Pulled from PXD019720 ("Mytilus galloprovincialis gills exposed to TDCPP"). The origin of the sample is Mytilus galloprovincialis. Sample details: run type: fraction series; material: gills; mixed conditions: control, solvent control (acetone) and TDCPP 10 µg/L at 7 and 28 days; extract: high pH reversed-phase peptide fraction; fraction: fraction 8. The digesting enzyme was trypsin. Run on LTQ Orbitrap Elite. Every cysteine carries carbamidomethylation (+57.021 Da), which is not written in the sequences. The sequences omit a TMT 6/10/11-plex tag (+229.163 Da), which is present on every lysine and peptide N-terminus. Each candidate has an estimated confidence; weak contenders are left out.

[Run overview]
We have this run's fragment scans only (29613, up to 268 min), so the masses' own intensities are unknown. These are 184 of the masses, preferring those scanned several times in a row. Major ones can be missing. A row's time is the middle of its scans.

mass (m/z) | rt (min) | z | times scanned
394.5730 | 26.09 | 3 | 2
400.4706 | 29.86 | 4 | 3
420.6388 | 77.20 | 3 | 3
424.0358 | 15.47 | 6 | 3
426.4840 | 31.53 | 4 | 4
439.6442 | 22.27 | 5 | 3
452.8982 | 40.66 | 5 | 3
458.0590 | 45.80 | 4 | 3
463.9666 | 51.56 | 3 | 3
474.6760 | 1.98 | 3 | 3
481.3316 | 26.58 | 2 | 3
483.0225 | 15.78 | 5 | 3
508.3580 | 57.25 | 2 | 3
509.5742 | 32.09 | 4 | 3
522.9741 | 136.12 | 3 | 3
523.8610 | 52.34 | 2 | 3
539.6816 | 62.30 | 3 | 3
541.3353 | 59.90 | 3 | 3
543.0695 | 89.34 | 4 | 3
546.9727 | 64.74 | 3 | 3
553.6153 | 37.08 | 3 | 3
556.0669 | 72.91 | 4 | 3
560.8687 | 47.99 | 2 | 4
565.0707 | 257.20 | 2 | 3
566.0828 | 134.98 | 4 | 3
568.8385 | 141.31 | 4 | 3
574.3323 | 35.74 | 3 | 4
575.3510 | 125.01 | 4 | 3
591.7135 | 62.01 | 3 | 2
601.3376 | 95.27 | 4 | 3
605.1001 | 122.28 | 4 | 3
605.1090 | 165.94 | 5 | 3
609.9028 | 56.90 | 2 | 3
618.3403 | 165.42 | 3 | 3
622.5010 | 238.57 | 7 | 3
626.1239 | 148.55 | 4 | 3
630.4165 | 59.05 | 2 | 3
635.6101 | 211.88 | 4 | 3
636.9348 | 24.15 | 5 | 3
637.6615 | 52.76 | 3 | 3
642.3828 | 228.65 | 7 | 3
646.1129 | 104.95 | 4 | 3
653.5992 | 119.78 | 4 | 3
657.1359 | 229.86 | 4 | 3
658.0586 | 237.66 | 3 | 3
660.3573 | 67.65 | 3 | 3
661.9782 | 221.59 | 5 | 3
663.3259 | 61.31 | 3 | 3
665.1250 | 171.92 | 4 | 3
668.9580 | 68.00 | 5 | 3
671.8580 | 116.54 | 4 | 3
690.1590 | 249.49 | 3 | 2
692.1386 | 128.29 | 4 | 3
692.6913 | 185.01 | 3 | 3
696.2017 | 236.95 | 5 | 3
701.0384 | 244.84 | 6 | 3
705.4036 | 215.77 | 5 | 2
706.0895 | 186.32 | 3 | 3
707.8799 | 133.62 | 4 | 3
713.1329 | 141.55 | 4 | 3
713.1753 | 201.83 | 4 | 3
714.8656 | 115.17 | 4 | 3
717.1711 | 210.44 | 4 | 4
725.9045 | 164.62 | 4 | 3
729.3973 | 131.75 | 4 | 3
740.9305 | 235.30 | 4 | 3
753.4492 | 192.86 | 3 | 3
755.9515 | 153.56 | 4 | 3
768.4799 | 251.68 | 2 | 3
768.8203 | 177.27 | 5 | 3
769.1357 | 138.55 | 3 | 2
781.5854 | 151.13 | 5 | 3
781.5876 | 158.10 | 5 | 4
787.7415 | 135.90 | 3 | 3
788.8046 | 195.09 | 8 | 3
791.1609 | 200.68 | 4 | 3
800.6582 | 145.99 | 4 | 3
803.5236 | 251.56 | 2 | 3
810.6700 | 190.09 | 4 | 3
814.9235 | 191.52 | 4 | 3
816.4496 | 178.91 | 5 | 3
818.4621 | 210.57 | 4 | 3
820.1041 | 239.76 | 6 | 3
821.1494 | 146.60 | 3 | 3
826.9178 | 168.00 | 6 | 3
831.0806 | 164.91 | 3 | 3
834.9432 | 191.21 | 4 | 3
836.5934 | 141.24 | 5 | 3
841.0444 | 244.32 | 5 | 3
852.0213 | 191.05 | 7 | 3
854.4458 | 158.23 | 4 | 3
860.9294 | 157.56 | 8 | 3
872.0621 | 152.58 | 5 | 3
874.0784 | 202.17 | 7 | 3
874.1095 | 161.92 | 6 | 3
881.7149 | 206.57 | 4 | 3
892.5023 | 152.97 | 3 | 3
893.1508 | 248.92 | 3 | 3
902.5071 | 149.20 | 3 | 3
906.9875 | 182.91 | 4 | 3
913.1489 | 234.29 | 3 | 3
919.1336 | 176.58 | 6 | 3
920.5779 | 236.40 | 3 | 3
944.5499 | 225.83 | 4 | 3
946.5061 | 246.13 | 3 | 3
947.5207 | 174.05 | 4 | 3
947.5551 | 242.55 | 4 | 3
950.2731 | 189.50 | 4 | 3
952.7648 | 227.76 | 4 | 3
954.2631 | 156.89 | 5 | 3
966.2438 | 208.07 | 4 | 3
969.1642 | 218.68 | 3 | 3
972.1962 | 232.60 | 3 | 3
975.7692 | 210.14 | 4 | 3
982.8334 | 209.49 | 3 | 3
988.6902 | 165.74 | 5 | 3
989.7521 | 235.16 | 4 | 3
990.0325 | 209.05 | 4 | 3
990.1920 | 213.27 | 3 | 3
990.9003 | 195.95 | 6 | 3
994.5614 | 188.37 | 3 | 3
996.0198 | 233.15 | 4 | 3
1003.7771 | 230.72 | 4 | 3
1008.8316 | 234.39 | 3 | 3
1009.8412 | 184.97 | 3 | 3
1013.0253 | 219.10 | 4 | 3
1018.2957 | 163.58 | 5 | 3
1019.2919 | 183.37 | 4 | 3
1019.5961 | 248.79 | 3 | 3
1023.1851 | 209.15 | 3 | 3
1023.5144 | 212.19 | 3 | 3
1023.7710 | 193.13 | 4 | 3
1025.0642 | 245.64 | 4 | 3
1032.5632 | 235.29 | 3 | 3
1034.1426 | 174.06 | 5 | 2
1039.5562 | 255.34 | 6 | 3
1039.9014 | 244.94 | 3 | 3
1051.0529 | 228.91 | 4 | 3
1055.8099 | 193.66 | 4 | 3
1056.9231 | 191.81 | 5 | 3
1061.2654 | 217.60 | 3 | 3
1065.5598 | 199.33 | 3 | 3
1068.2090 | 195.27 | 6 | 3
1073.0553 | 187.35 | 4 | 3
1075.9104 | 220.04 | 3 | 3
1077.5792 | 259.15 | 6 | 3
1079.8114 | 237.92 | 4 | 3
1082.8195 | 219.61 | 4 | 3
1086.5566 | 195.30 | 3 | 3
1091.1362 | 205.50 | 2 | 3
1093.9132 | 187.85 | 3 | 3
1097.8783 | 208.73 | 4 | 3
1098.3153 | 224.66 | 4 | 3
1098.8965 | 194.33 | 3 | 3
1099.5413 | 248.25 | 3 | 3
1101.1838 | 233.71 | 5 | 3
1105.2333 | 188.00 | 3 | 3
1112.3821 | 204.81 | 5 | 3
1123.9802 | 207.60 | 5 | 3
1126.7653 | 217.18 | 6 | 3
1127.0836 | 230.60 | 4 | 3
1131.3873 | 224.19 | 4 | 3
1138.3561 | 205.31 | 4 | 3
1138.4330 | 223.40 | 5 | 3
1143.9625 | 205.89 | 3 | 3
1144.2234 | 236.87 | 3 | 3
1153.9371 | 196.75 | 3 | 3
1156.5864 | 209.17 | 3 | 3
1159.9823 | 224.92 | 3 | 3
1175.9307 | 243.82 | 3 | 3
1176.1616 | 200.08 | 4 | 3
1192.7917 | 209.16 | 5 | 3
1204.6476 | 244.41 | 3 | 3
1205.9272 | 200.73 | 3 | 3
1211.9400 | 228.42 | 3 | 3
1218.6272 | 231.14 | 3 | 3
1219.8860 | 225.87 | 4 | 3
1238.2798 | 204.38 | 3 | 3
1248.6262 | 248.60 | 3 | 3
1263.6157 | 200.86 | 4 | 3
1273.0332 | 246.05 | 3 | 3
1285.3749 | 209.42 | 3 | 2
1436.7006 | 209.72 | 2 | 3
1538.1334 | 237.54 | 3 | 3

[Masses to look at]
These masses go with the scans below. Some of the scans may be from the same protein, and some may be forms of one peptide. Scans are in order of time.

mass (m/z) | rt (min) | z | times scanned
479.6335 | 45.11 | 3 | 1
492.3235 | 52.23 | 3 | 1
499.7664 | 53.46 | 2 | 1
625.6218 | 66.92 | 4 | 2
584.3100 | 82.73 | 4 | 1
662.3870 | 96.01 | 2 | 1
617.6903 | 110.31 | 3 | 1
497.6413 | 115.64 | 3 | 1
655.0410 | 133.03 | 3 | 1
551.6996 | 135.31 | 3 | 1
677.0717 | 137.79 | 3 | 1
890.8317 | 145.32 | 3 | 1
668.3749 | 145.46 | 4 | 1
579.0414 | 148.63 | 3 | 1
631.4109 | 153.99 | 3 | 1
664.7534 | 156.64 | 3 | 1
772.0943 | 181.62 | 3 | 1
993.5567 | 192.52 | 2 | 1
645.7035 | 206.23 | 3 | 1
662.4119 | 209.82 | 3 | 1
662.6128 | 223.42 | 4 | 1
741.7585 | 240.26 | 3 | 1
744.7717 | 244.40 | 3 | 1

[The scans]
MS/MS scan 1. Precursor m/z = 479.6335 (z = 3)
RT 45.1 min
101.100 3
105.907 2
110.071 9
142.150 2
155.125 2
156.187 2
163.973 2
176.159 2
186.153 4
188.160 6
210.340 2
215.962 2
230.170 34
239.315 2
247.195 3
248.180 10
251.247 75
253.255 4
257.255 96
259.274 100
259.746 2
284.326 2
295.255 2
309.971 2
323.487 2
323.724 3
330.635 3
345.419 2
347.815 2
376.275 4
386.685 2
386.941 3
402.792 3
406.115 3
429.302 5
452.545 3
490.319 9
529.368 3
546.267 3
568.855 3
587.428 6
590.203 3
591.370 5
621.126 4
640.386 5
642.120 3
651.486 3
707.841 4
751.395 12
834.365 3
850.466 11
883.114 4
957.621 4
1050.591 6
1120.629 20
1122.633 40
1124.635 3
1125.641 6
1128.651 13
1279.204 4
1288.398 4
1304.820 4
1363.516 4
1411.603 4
Candidate peptides:
1) KVCTGGK [90%]
From: Serine/threonine-protein phosphatase 2A regulatory subunit B (MGAL_10B088162, A0A8B6E4W6)
Annotated peaks:
cleaved tag 230.170
y1 376.275
y3 490.319
b1 587.428
y4 591.370
y5 751.395
y6 850.466

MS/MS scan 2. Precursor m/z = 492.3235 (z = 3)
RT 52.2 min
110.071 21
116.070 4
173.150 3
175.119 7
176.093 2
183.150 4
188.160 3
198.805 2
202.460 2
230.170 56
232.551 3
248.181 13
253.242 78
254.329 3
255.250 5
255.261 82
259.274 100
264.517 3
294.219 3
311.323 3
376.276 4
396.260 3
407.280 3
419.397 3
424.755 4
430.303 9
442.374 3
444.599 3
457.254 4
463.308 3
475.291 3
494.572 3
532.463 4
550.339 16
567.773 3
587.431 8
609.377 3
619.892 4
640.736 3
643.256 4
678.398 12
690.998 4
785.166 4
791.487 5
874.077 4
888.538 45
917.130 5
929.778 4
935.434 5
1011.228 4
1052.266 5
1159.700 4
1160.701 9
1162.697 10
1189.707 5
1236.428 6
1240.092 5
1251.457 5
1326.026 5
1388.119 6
Candidate peptides:
1) KPLQSSK [50%]
2) KPIQSSK [50%]
From: DUF7042 domain-containing protein (MGAL_10B039956, A0A8B6EMF2)
Annotated peaks (top candidate):
cleaved tag 230.170
b1 2+ 294.219
y1 376.276
y2 463.308
y3 550.339
b1 587.431
y4 678.398
y5 791.487
y6 888.538

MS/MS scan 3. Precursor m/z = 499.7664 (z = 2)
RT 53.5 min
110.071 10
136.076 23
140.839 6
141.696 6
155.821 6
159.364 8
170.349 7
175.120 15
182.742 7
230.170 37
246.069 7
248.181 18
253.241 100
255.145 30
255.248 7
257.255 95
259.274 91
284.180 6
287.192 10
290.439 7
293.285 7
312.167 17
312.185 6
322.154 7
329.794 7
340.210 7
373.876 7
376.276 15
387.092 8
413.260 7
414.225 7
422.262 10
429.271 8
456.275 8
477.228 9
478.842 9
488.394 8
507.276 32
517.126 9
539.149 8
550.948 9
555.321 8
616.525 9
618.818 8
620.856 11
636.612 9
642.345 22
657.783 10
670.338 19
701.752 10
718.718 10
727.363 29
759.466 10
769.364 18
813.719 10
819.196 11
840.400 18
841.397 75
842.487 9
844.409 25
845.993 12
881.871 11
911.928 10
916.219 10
Candidate peptides:
1) GYGYGPR [90%]
From: Epidermal growth factor receptor kinase substrate 8 (MGAL_10B049922, A0A8B6GM96)
Annotated peaks:
immonium Y 136.076
y1 175.120
cleaved tag 230.170
y2-NH3 255.145
b1 287.192
y3-NH3 312.167
a2 422.262
b3 507.276
a4 642.345
b4 670.338
b5 727.363

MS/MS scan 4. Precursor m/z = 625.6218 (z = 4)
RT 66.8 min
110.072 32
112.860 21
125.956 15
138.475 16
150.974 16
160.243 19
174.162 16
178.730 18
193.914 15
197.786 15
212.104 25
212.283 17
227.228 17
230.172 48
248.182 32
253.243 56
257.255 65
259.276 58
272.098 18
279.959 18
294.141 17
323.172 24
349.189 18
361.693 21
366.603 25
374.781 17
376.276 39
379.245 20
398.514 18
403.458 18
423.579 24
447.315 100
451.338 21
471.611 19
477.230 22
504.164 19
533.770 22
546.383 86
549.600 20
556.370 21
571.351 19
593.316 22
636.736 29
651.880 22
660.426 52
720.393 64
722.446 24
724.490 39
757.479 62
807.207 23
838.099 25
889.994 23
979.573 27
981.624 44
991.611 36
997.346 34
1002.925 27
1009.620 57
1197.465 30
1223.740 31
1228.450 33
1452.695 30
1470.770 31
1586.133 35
Candidate peptides:
1) KHPSTPPPGAVTNPNVAK [90%]
From: Epidermal growth factor receptor kinase substrate 8 (MGAL_10B049922, A0A8B6GM96)
Annotated peaks:
immonium H 110.072
cleaved tag 230.172
internal-PPGA 323.172
internal-PPPG 349.189
y1 376.276
y5 2+ 379.245
y2 447.315
y3 546.383
y4 660.426
b2 724.490
y5 757.479
a5 981.624
b5-H2O 991.611
b5 1009.620

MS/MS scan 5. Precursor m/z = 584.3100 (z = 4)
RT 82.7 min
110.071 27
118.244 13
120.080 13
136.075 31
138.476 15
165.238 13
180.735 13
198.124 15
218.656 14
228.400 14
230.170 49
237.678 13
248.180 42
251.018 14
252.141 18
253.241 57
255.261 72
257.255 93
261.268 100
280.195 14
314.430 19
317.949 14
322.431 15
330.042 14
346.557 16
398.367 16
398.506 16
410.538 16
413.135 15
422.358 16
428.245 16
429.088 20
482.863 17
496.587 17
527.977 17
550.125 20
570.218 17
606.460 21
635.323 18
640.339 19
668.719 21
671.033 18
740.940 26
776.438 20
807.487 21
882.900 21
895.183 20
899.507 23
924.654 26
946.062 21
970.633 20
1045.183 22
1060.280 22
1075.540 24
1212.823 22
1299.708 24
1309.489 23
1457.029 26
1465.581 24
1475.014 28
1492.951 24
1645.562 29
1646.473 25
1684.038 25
Candidate peptides: no confident match

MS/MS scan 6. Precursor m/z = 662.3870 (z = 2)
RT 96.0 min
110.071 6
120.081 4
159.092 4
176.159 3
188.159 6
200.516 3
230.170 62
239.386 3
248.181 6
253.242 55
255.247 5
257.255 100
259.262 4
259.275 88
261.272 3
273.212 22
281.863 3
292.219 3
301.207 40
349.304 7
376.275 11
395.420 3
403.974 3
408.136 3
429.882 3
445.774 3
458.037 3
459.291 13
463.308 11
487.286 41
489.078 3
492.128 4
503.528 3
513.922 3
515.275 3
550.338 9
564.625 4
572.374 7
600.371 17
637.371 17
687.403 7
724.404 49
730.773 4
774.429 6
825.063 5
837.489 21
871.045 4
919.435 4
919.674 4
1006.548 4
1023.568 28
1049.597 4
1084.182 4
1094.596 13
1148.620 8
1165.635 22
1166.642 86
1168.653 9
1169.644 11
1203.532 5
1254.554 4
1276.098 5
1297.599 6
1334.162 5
Candidate peptides:
1) AWISSSSK [99%]
From: Uncharacterized protein (MGAL_10B069891, A0A8B6E7E0)
Annotated peaks:
immonium W 159.092
cleaved tag 230.170
a1 273.212
b1 301.207
y1 376.275
a2 459.291
y2 463.308
b2 487.286
y3 550.338
a3 572.374
b3 600.371
y4 637.371
b4 687.403
y5 724.404
b5 774.429
y6 837.489
y7-NH3 1006.548
y7 1023.568

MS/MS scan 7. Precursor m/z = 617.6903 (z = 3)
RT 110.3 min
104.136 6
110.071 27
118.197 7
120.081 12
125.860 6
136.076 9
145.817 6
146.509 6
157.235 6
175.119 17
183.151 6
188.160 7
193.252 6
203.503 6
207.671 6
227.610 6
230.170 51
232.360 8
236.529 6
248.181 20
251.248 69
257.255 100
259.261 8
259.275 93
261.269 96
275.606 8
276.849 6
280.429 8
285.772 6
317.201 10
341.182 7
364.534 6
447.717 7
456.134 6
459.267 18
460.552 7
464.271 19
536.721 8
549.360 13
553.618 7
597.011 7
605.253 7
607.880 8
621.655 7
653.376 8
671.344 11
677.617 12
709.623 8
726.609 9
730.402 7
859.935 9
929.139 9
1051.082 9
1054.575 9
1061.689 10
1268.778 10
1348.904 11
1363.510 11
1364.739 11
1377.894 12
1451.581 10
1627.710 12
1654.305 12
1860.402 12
Candidate peptides:
1) SFIM(ox)VKPDGVQR [90%]
From: Nucleoside diphosphate kinase (MGAL_10B040864, A0A8B6EKU7)
Annotated peaks:
immonium F 120.081
y1 175.119
cleaved tag 230.170
b1 317.201
y4 459.267
b2 464.271
a3 549.360
y6 671.344

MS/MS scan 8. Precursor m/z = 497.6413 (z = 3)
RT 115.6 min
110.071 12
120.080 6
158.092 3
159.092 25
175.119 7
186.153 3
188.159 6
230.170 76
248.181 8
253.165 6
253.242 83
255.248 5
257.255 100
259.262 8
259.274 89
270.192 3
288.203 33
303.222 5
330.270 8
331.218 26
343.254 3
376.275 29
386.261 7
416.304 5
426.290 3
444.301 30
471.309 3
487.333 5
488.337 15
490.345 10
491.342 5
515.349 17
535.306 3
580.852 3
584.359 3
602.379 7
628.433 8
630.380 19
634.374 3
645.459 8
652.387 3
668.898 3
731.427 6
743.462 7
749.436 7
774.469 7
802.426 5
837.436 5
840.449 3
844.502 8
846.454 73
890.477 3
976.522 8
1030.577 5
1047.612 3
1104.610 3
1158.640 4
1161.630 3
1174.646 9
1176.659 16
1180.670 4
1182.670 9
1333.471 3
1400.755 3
Candidate peptides:
1) TLWTDLRK [99%]
From: non-specific serine/threonine protein kinase (MGAL_10B068449, A0A8B6CMY8)
Annotated peaks:
immonium W 159.092
cleaved tag 230.170
a1 303.222
b1 331.218
y1 376.275
a2 416.304
b2-H2O 426.290
b2 444.301
y2-NH3 515.349
y7 2+ 580.852
y3-NH3 628.433
b3 630.380
y3 645.459
b4 731.427
y4-NH3 743.462
y5-NH3 844.502
b5 846.454
y6-NH3 1030.577
y6 1047.612

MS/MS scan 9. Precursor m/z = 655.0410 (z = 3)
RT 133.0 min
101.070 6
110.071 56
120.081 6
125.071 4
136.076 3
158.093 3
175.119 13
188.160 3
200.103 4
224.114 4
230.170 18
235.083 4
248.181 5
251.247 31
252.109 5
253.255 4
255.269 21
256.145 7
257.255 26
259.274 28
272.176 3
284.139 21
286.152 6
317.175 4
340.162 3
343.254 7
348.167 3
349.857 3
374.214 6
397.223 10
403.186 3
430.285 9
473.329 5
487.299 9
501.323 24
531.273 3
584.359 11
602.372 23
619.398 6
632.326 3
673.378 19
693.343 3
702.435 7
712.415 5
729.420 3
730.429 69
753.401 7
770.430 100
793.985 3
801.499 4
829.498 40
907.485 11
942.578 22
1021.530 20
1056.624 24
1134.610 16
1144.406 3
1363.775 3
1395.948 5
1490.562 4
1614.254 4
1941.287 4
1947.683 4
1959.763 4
Candidate peptides:
1) LSATQVLNHPWIAQR [99%]
From: Ribosomal protein S6 kinase (MGAL_10B027742, A0A8B6C8G8)
Annotated peaks:
immonium Q 101.070
immonium H 110.071
y1-NH3 158.093
y1 175.119
internal-AQ 200.103
internal-NH-CO 224.114
cleaved tag 230.170
internal-NH 252.109
internal-PW-CO 256.145
internal-PW 284.139
y2-NH3 286.152
b1 343.254
y3 374.214
internal-PWI 397.223
b2 430.285
a3 473.329
y4 487.299
b3 501.323
b4-H2O 584.359
b4 602.372
y5 673.378
a5 702.435
b5-H2O 712.415
b5 730.429
y6-NH3 753.401
y6 770.430
a6 801.499
b6 829.498
y7 907.485
b7 942.578
y8 1021.530
b8 1056.624
y9 1134.610

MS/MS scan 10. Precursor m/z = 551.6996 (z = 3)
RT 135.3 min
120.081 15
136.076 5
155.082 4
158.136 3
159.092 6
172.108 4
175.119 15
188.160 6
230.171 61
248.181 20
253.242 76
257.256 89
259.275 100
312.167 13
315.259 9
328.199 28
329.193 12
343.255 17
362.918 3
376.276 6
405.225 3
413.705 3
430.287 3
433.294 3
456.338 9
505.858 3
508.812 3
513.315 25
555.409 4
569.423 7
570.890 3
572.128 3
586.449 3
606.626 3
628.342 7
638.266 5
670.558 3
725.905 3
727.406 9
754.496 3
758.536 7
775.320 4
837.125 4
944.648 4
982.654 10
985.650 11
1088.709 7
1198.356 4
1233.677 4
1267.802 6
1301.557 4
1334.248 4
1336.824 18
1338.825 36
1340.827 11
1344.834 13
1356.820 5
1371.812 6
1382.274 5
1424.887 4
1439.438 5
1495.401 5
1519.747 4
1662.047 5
Candidate peptides:
1) LLIKVDAIPGR [99%]
From: Cytochrome c oxidase subunit 2 (COII, Q5F0J6)
Annotated peaks:
y1 175.119
cleaved tag 230.171
y3-NH3 312.167
a1 315.259
y3 329.193
b1 343.255
b2 456.338
y5 513.315
b3 569.423
b6 2+ 570.890
y6 628.342
y7 727.406

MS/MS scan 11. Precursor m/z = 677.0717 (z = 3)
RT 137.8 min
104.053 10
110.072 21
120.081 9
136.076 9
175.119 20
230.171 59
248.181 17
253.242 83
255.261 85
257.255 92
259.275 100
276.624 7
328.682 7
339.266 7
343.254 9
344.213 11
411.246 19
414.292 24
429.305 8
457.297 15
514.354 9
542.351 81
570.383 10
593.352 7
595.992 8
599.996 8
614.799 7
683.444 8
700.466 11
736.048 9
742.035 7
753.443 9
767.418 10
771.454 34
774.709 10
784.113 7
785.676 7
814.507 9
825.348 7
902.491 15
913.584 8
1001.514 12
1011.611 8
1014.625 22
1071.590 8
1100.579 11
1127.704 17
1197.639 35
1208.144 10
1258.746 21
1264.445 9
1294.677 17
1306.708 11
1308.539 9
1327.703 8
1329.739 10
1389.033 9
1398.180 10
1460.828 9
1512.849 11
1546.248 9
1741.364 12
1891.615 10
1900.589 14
Candidate peptides:
1) NLINSMLTVNPAKR [99%]
From: calcium/calmodulin-dependent protein kinase (MGAL_10B033051, A0A8B6CT41)
Annotated peaks:
immonium M 104.053
y1 175.119
cleaved tag 230.171
b1 344.213
a2 429.305
b2 457.297
b3 570.383
y4-NH3 683.444
y4 700.466
b5-H2O 753.443
b5 771.454
y5 814.507
b6 902.491
y6 913.584
y7 1014.625
y8 1127.704
y9 1258.746
b10 1329.739
Probable co-eluting peptide: LAQPPPPVFSAVADHVR, 3+, precursor 677.38. Ions: y3 411.246, b2 414.292, b3 542.351, y7 767.418, y9 1001.514, y10 1100.579, y11 1197.639

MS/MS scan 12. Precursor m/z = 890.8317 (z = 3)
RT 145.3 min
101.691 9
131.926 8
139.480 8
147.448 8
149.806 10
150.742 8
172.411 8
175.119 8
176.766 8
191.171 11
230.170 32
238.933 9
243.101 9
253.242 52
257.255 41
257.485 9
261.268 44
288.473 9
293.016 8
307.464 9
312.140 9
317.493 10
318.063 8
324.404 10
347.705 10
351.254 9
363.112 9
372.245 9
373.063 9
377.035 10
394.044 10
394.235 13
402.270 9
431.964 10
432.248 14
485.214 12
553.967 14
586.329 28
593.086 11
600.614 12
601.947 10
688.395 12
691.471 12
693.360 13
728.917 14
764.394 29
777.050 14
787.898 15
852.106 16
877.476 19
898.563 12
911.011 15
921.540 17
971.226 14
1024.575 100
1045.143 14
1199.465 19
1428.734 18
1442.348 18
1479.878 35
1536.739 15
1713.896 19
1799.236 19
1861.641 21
Candidate peptides:
1) AMFNALNNSPKPVLEPVGASR [90%]
From: Ribosomal protein S6 kinase (MGAL_10B027742, A0A8B6C8G8)
Annotated peaks:
y1 175.119
cleaved tag 230.170
b2 432.248
y6 586.329
b4 693.360
b5 764.394
b6 877.476
y10 1024.575

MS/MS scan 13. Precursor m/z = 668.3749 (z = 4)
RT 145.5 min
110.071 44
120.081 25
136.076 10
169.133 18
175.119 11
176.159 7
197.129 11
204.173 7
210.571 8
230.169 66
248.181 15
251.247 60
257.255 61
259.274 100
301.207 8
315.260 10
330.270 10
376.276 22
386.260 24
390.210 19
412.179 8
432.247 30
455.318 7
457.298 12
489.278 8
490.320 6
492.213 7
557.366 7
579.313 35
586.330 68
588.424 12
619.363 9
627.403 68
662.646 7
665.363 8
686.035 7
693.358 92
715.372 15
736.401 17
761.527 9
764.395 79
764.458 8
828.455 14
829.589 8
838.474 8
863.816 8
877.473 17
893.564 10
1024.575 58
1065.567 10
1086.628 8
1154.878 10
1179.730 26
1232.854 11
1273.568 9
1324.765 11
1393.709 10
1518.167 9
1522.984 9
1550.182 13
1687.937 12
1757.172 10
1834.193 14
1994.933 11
Same neutral mass as scan 12, at another charge and at about the same time. Recurring here: scan 12's b2, b4, b5, b6, y1, y6 and y10.
Candidate peptides:
1) AMFNALNNSPKPVLEPVGASR [99%]
From: Ribosomal protein S6 kinase (MGAL_10B027742, A0A8B6C8G8)
Annotated peaks:
immonium F 120.081
y1 175.119
cleaved tag 230.169
b1 301.207
y4 390.210
b2 432.247
y5 489.278
b3 579.313
y6 586.330
a4 665.363
b4 693.358
y7 715.372
a5 736.401
b5 764.395
y8 828.455
b6 877.473
internal-PKPVLE 893.564
y10 1024.575

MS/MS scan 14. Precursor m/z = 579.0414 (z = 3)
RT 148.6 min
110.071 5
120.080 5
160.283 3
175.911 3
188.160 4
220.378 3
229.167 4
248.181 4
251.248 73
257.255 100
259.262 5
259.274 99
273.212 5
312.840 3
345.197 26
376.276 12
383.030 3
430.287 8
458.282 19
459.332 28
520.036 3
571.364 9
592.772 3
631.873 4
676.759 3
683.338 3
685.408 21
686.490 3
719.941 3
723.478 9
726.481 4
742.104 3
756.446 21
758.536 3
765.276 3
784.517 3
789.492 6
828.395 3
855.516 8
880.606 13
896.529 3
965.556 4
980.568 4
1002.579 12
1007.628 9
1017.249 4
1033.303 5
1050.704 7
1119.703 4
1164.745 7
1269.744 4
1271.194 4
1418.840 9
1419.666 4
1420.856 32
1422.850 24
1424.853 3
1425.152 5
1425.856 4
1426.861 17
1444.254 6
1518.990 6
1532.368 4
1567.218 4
Candidate peptides:
1) DILNAVFKK [99%]
From: non-specific serine/threonine protein kinase (MGAL_10B068449, A0A8B6CMY8)
Annotated peaks:
immonium F 120.080
b1 345.197
y1 376.276
a2 430.287
b2 458.282
b3 571.364
b4 685.408
b5 756.446
b6 855.516
y3 880.606
b7 1002.579
y5 1050.704
y6 1164.745

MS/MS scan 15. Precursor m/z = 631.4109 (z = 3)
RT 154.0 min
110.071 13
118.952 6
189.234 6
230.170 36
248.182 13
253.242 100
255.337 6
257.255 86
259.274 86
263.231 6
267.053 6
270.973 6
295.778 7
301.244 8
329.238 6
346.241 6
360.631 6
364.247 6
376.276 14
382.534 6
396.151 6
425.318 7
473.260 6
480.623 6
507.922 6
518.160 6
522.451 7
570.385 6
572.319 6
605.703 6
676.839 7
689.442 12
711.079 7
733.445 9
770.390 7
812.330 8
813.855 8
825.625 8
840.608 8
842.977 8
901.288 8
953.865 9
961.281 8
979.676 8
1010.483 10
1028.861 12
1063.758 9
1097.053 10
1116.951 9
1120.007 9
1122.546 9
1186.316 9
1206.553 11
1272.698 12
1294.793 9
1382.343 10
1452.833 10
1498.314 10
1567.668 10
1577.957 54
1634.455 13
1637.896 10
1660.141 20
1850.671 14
Candidate peptides:
1) VLGAYIKELAK [90%]
From: Cytosolic nonspecific dipeptidase (MGAL_10B057153, A0A8B6GU63)
Annotated peaks:
cleaved tag 230.170
a1 301.244
b1 329.238
y1 376.276
b4 570.385
y4 689.442
b5 733.445

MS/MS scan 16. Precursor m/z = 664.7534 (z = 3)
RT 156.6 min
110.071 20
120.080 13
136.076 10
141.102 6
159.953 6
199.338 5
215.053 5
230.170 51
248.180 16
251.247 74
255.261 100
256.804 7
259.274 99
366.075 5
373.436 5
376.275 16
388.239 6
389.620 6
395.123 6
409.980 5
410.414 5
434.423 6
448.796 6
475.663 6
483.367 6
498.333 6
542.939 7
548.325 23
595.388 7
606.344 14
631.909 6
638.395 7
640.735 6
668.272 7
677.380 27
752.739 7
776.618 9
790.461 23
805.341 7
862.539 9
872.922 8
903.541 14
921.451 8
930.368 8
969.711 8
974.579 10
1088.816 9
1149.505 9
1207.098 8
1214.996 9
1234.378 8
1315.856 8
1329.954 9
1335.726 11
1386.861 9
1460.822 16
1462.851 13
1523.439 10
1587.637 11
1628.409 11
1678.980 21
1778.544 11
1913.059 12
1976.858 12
Candidate peptides:
1) GTAFALLALKGDK [99%]
From: G8 domain-containing protein (MGAL_10B015038, A0A8B6BGH7)
Annotated peaks:
immonium F 120.080
cleaved tag 230.170
y1 376.275
b2 388.239
y3 548.325
b4 606.344
b5 677.380
b6 790.461
b7 903.541
b8 974.579
y8 1315.856

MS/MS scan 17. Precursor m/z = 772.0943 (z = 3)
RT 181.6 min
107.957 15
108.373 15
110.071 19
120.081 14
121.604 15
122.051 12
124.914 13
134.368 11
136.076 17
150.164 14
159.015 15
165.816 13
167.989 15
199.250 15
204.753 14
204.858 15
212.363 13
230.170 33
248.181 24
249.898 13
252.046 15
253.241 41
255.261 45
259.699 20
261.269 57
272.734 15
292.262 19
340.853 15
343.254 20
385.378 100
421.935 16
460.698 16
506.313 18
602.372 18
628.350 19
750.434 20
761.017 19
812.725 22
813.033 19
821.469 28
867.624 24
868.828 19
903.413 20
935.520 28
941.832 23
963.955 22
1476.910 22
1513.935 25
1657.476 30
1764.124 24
Candidate peptides:
1) IYPFANLQPGVSVYCK [40%]
From: Fibrinogen-related protein (FREP_G2.2, E5KXF3), if the peptide is right
Annotated peaks:
immonium F 120.081
immonium Y 136.076
cleaved tag 230.170
b1 343.254
b2 506.313
b4 750.434
b5 821.469
b6 935.520

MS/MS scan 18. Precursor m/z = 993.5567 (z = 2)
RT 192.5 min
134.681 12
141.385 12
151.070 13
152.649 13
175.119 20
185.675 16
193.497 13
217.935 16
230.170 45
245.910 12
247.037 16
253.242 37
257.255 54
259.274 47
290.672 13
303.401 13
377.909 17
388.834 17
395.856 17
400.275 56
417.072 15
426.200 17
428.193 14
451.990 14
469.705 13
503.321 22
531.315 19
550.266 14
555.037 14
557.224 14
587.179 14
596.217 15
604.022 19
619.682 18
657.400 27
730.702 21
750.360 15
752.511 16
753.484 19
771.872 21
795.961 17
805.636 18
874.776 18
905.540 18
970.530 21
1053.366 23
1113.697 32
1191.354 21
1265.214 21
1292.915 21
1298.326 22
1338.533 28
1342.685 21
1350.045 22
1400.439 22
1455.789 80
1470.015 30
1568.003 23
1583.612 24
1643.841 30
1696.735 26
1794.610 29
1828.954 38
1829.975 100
Candidate peptides:
1) LGMPQFLSPEAQGLLR [90%]
From: Ribosomal protein S6 kinase (MGAL_10B027742, A0A8B6C8G8)
Annotated peaks:
y1 175.119
cleaved tag 230.170
b2 400.275
a3 503.321
b3 531.315
y6 657.400
y9 970.530
y13 1455.789
y15 1643.841

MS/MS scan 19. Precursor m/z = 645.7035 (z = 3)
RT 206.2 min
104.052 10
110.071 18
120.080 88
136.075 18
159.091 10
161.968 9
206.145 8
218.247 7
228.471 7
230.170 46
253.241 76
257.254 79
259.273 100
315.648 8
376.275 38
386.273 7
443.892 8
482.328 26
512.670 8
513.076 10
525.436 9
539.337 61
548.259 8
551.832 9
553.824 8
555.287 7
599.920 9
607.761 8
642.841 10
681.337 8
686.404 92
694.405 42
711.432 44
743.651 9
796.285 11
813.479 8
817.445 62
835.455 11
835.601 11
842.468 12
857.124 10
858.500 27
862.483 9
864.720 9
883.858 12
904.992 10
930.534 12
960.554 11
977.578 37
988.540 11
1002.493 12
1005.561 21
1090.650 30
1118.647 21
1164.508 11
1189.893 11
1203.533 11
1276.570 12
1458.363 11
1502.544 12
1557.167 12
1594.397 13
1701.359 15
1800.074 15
Candidate peptides:
1) RLPDFFLMFYK [99%]
From: Uncharacterized protein (MGAL_10B005902, A0A8B6GYD3)
Annotated peaks:
immonium M 104.052
immonium F 120.080
immonium Y 136.075
cleaved tag 230.170
y1 376.275
b1 386.273
b2-NH3 482.328
y2 539.337
y3 686.404
b4-NH3 694.405
b4 711.432
y4 817.445
b5 858.500
y5 930.534
a6 977.578
b6-NH3 988.540
b6 1005.561
a7 1090.650
b7 1118.647

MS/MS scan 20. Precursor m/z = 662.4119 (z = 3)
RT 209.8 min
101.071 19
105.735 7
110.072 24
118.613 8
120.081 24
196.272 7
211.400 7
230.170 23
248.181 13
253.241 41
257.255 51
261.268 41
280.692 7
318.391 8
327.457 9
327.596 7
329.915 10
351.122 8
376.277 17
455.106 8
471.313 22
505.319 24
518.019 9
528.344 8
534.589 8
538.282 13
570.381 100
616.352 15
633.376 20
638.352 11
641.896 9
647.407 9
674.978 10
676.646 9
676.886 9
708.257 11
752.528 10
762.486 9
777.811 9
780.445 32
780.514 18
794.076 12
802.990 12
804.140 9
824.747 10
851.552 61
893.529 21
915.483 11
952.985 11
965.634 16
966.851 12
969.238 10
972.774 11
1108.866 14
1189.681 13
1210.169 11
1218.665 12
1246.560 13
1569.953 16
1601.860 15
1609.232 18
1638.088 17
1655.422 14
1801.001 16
Candidate peptides:
1) QLVPIAIQLFQEK [99%]
From: Blast:Arachidonate 5-lipoxygenase (MGAL_10B094591, A0A8B6ESL5)
Annotated peaks:
immonium Q 101.071
immonium F 120.081
cleaved tag 230.170
y1 376.277
b2 471.313
y2 505.319
b3 570.381
y3-NH3 616.352
y3 633.376
y4 780.445
b5 780.514
b6 851.552
y5 893.529

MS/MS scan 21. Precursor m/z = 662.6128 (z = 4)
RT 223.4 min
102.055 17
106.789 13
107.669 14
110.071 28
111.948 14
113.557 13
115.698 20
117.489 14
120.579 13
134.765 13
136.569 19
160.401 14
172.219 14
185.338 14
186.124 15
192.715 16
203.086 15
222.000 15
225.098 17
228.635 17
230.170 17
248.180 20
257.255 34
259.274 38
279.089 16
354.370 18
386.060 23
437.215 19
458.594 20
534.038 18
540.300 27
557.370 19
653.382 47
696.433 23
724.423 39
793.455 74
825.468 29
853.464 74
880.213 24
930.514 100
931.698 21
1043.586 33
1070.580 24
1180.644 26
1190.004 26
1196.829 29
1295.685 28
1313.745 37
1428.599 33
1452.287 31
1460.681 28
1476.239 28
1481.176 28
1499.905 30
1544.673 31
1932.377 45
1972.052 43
Candidate peptides:
1) FYLAELAMALDHLHSVGIVYR [90%]
From: Ribosomal protein S6 kinase (MGAL_10B027742, A0A8B6C8G8)
Annotated peaks:
immonium E 102.055
immonium H 110.071
cleaved tag 230.170
internal-ALDH 437.215
b2 540.300
b3 653.382
b4 724.423
y7 793.455
a5 825.468
b5 853.464
y8 930.514
y11 1295.685

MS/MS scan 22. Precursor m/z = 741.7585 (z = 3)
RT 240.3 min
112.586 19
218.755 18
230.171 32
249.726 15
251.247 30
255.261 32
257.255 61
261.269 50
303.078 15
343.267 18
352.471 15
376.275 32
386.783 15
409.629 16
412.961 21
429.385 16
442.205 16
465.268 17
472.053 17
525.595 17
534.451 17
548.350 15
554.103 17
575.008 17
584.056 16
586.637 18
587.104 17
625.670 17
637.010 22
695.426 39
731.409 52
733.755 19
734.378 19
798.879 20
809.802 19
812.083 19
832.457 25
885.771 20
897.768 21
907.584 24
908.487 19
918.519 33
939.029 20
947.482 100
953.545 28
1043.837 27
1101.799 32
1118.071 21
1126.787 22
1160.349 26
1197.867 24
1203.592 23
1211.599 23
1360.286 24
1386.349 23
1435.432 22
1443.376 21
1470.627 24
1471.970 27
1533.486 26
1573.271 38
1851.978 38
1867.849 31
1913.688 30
Candidate peptides:
1) AWMITDAGQIIVATFK [90%]
From: Uncharacterized protein (MGAL_10B069891, A0A8B6E7E0)
Annotated peaks:
cleaved tag 230.171
y1 376.275
y4 695.426
b4 731.409
b5 832.457
y6 907.584
b6 947.482
b9 1203.592

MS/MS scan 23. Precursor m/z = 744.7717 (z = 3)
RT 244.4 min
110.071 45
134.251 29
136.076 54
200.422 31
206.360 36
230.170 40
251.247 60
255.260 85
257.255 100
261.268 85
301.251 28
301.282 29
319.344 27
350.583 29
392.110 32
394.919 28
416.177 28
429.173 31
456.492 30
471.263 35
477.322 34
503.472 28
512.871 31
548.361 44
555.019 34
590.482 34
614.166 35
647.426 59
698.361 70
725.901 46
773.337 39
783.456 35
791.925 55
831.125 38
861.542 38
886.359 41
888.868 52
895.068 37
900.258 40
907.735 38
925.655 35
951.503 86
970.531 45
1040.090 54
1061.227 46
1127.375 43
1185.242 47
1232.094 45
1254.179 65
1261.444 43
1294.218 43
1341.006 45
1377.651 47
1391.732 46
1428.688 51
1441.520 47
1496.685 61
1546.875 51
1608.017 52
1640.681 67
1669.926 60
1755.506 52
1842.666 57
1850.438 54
Candidate peptides:
1) QDPAGLASYLLQVVATK [90%]
From: Protocadherin Fat 4 (MGAL_10B050667, A0A8B6C553)
Annotated peaks:
immonium Y 136.076
cleaved tag 230.170
y2 477.322
y3 548.361
y4 647.426
b5 698.361
b8-H2O 951.503

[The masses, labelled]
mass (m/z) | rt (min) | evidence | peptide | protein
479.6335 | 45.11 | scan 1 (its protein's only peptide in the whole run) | KVCTGGK | Serine/threonine-protein phosphatase 2A regulatory subunit B (A0A8B6E4W6) (rests on one peptide)
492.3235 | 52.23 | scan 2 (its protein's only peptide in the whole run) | KPLQSSK (I or L uncertain) | DUF7042 domain-containing protein (A0A8B6EMF2) (rests on one peptide)
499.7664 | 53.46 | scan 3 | GYGYGPR | Epidermal growth factor receptor kinase substrate 8 (A0A8B6GM96)
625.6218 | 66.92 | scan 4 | KHPSTPPPGAVTNPNVAK | Epidermal growth factor receptor kinase substrate 8 (A0A8B6GM96)
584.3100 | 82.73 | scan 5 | unknown | -
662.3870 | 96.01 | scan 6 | AWISSSSK | Uncharacterized protein (A0A8B6E7E0)
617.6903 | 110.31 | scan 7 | SFIM(ox)VKPDGVQR | Nucleoside diphosphate kinase (A0A8B6EKU7)
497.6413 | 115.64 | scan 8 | TLWTDLRK | non-specific serine/threonine protein kinase (A0A8B6CMY8)
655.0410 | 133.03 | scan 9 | LSATQVLNHPWIAQR | Ribosomal protein S6 kinase (A0A8B6C8G8)
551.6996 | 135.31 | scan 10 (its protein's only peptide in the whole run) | LLIKVDAIPGR | COII (rests on one peptide)
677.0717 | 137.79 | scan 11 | NLINSMLTVNPAKR | calcium/calmodulin-dependent protein kinase (A0A8B6CT41)
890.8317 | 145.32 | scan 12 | AMFNALNNSPKPVLEPVGASR | Ribosomal protein S6 kinase (A0A8B6C8G8)
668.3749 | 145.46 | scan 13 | AMFNALNNSPKPVLEPVGASR | Ribosomal protein S6 kinase (A0A8B6C8G8)
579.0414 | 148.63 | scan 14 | DILNAVFKK | non-specific serine/threonine protein kinase (A0A8B6CMY8)
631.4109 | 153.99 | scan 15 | VLGAYIKELAK | Cytosolic nonspecific dipeptidase (A0A8B6GU63)
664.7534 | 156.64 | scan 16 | GTAFALLALKGDK | G8 domain-containing protein (A0A8B6BGH7)
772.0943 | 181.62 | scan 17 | IYPFANLQPGVSVYCK (only a guess) | Fibrinogen-related protein (E5KXF3), if the peptide is right
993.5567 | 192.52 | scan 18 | LGMPQFLSPEAQGLLR | Ribosomal protein S6 kinase (A0A8B6C8G8)
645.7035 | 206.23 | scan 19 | RLPDFFLMFYK | Uncharacterized protein (A0A8B6GYD3)
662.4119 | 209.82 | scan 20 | QLVPIAIQLFQEK | Blast:Arachidonate 5-lipoxygenase (A0A8B6ESL5)
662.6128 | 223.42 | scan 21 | FYLAELAMALDHLHSVGIVYR | Ribosomal protein S6 kinase (A0A8B6C8G8)
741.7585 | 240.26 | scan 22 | AWMITDAGQIIVATFK | Uncharacterized protein (A0A8B6E7E0)
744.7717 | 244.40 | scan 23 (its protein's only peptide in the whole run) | QDPAGLASYLLQVVATK | Protocadherin Fat 4 (A0A8B6C553) (rests on one peptide)

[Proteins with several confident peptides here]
- Scans 3 and 4: 2 peptides of Epidermal growth factor receptor kinase substrate 8 (MGAL_10B049922, A0A8B6GM96). These scans cover residues 24-30 and 506-523 of its 988 residues.
- Scans 6 and 22: 2 peptides of Uncharacterized protein (MGAL_10B069891, A0A8B6E7E0). These scans cover residues 126-133 and 385-400 of its 413 residues.
- Scans 8 and 14: 2 peptides of non-specific serine/threonine protein kinase (MGAL_10B068449, A0A8B6CMY8). These scans cover residues 714-722 and 756-763 of its 799 residues.
- Scans 9, 12, 13, 18 and 21: 4 peptides of Ribosomal protein S6 kinase (MGAL_10B027742, A0A8B6C8G8). These scans cover residues 163-183, 276-291, 661-675 and 696-716 of its 732 residues.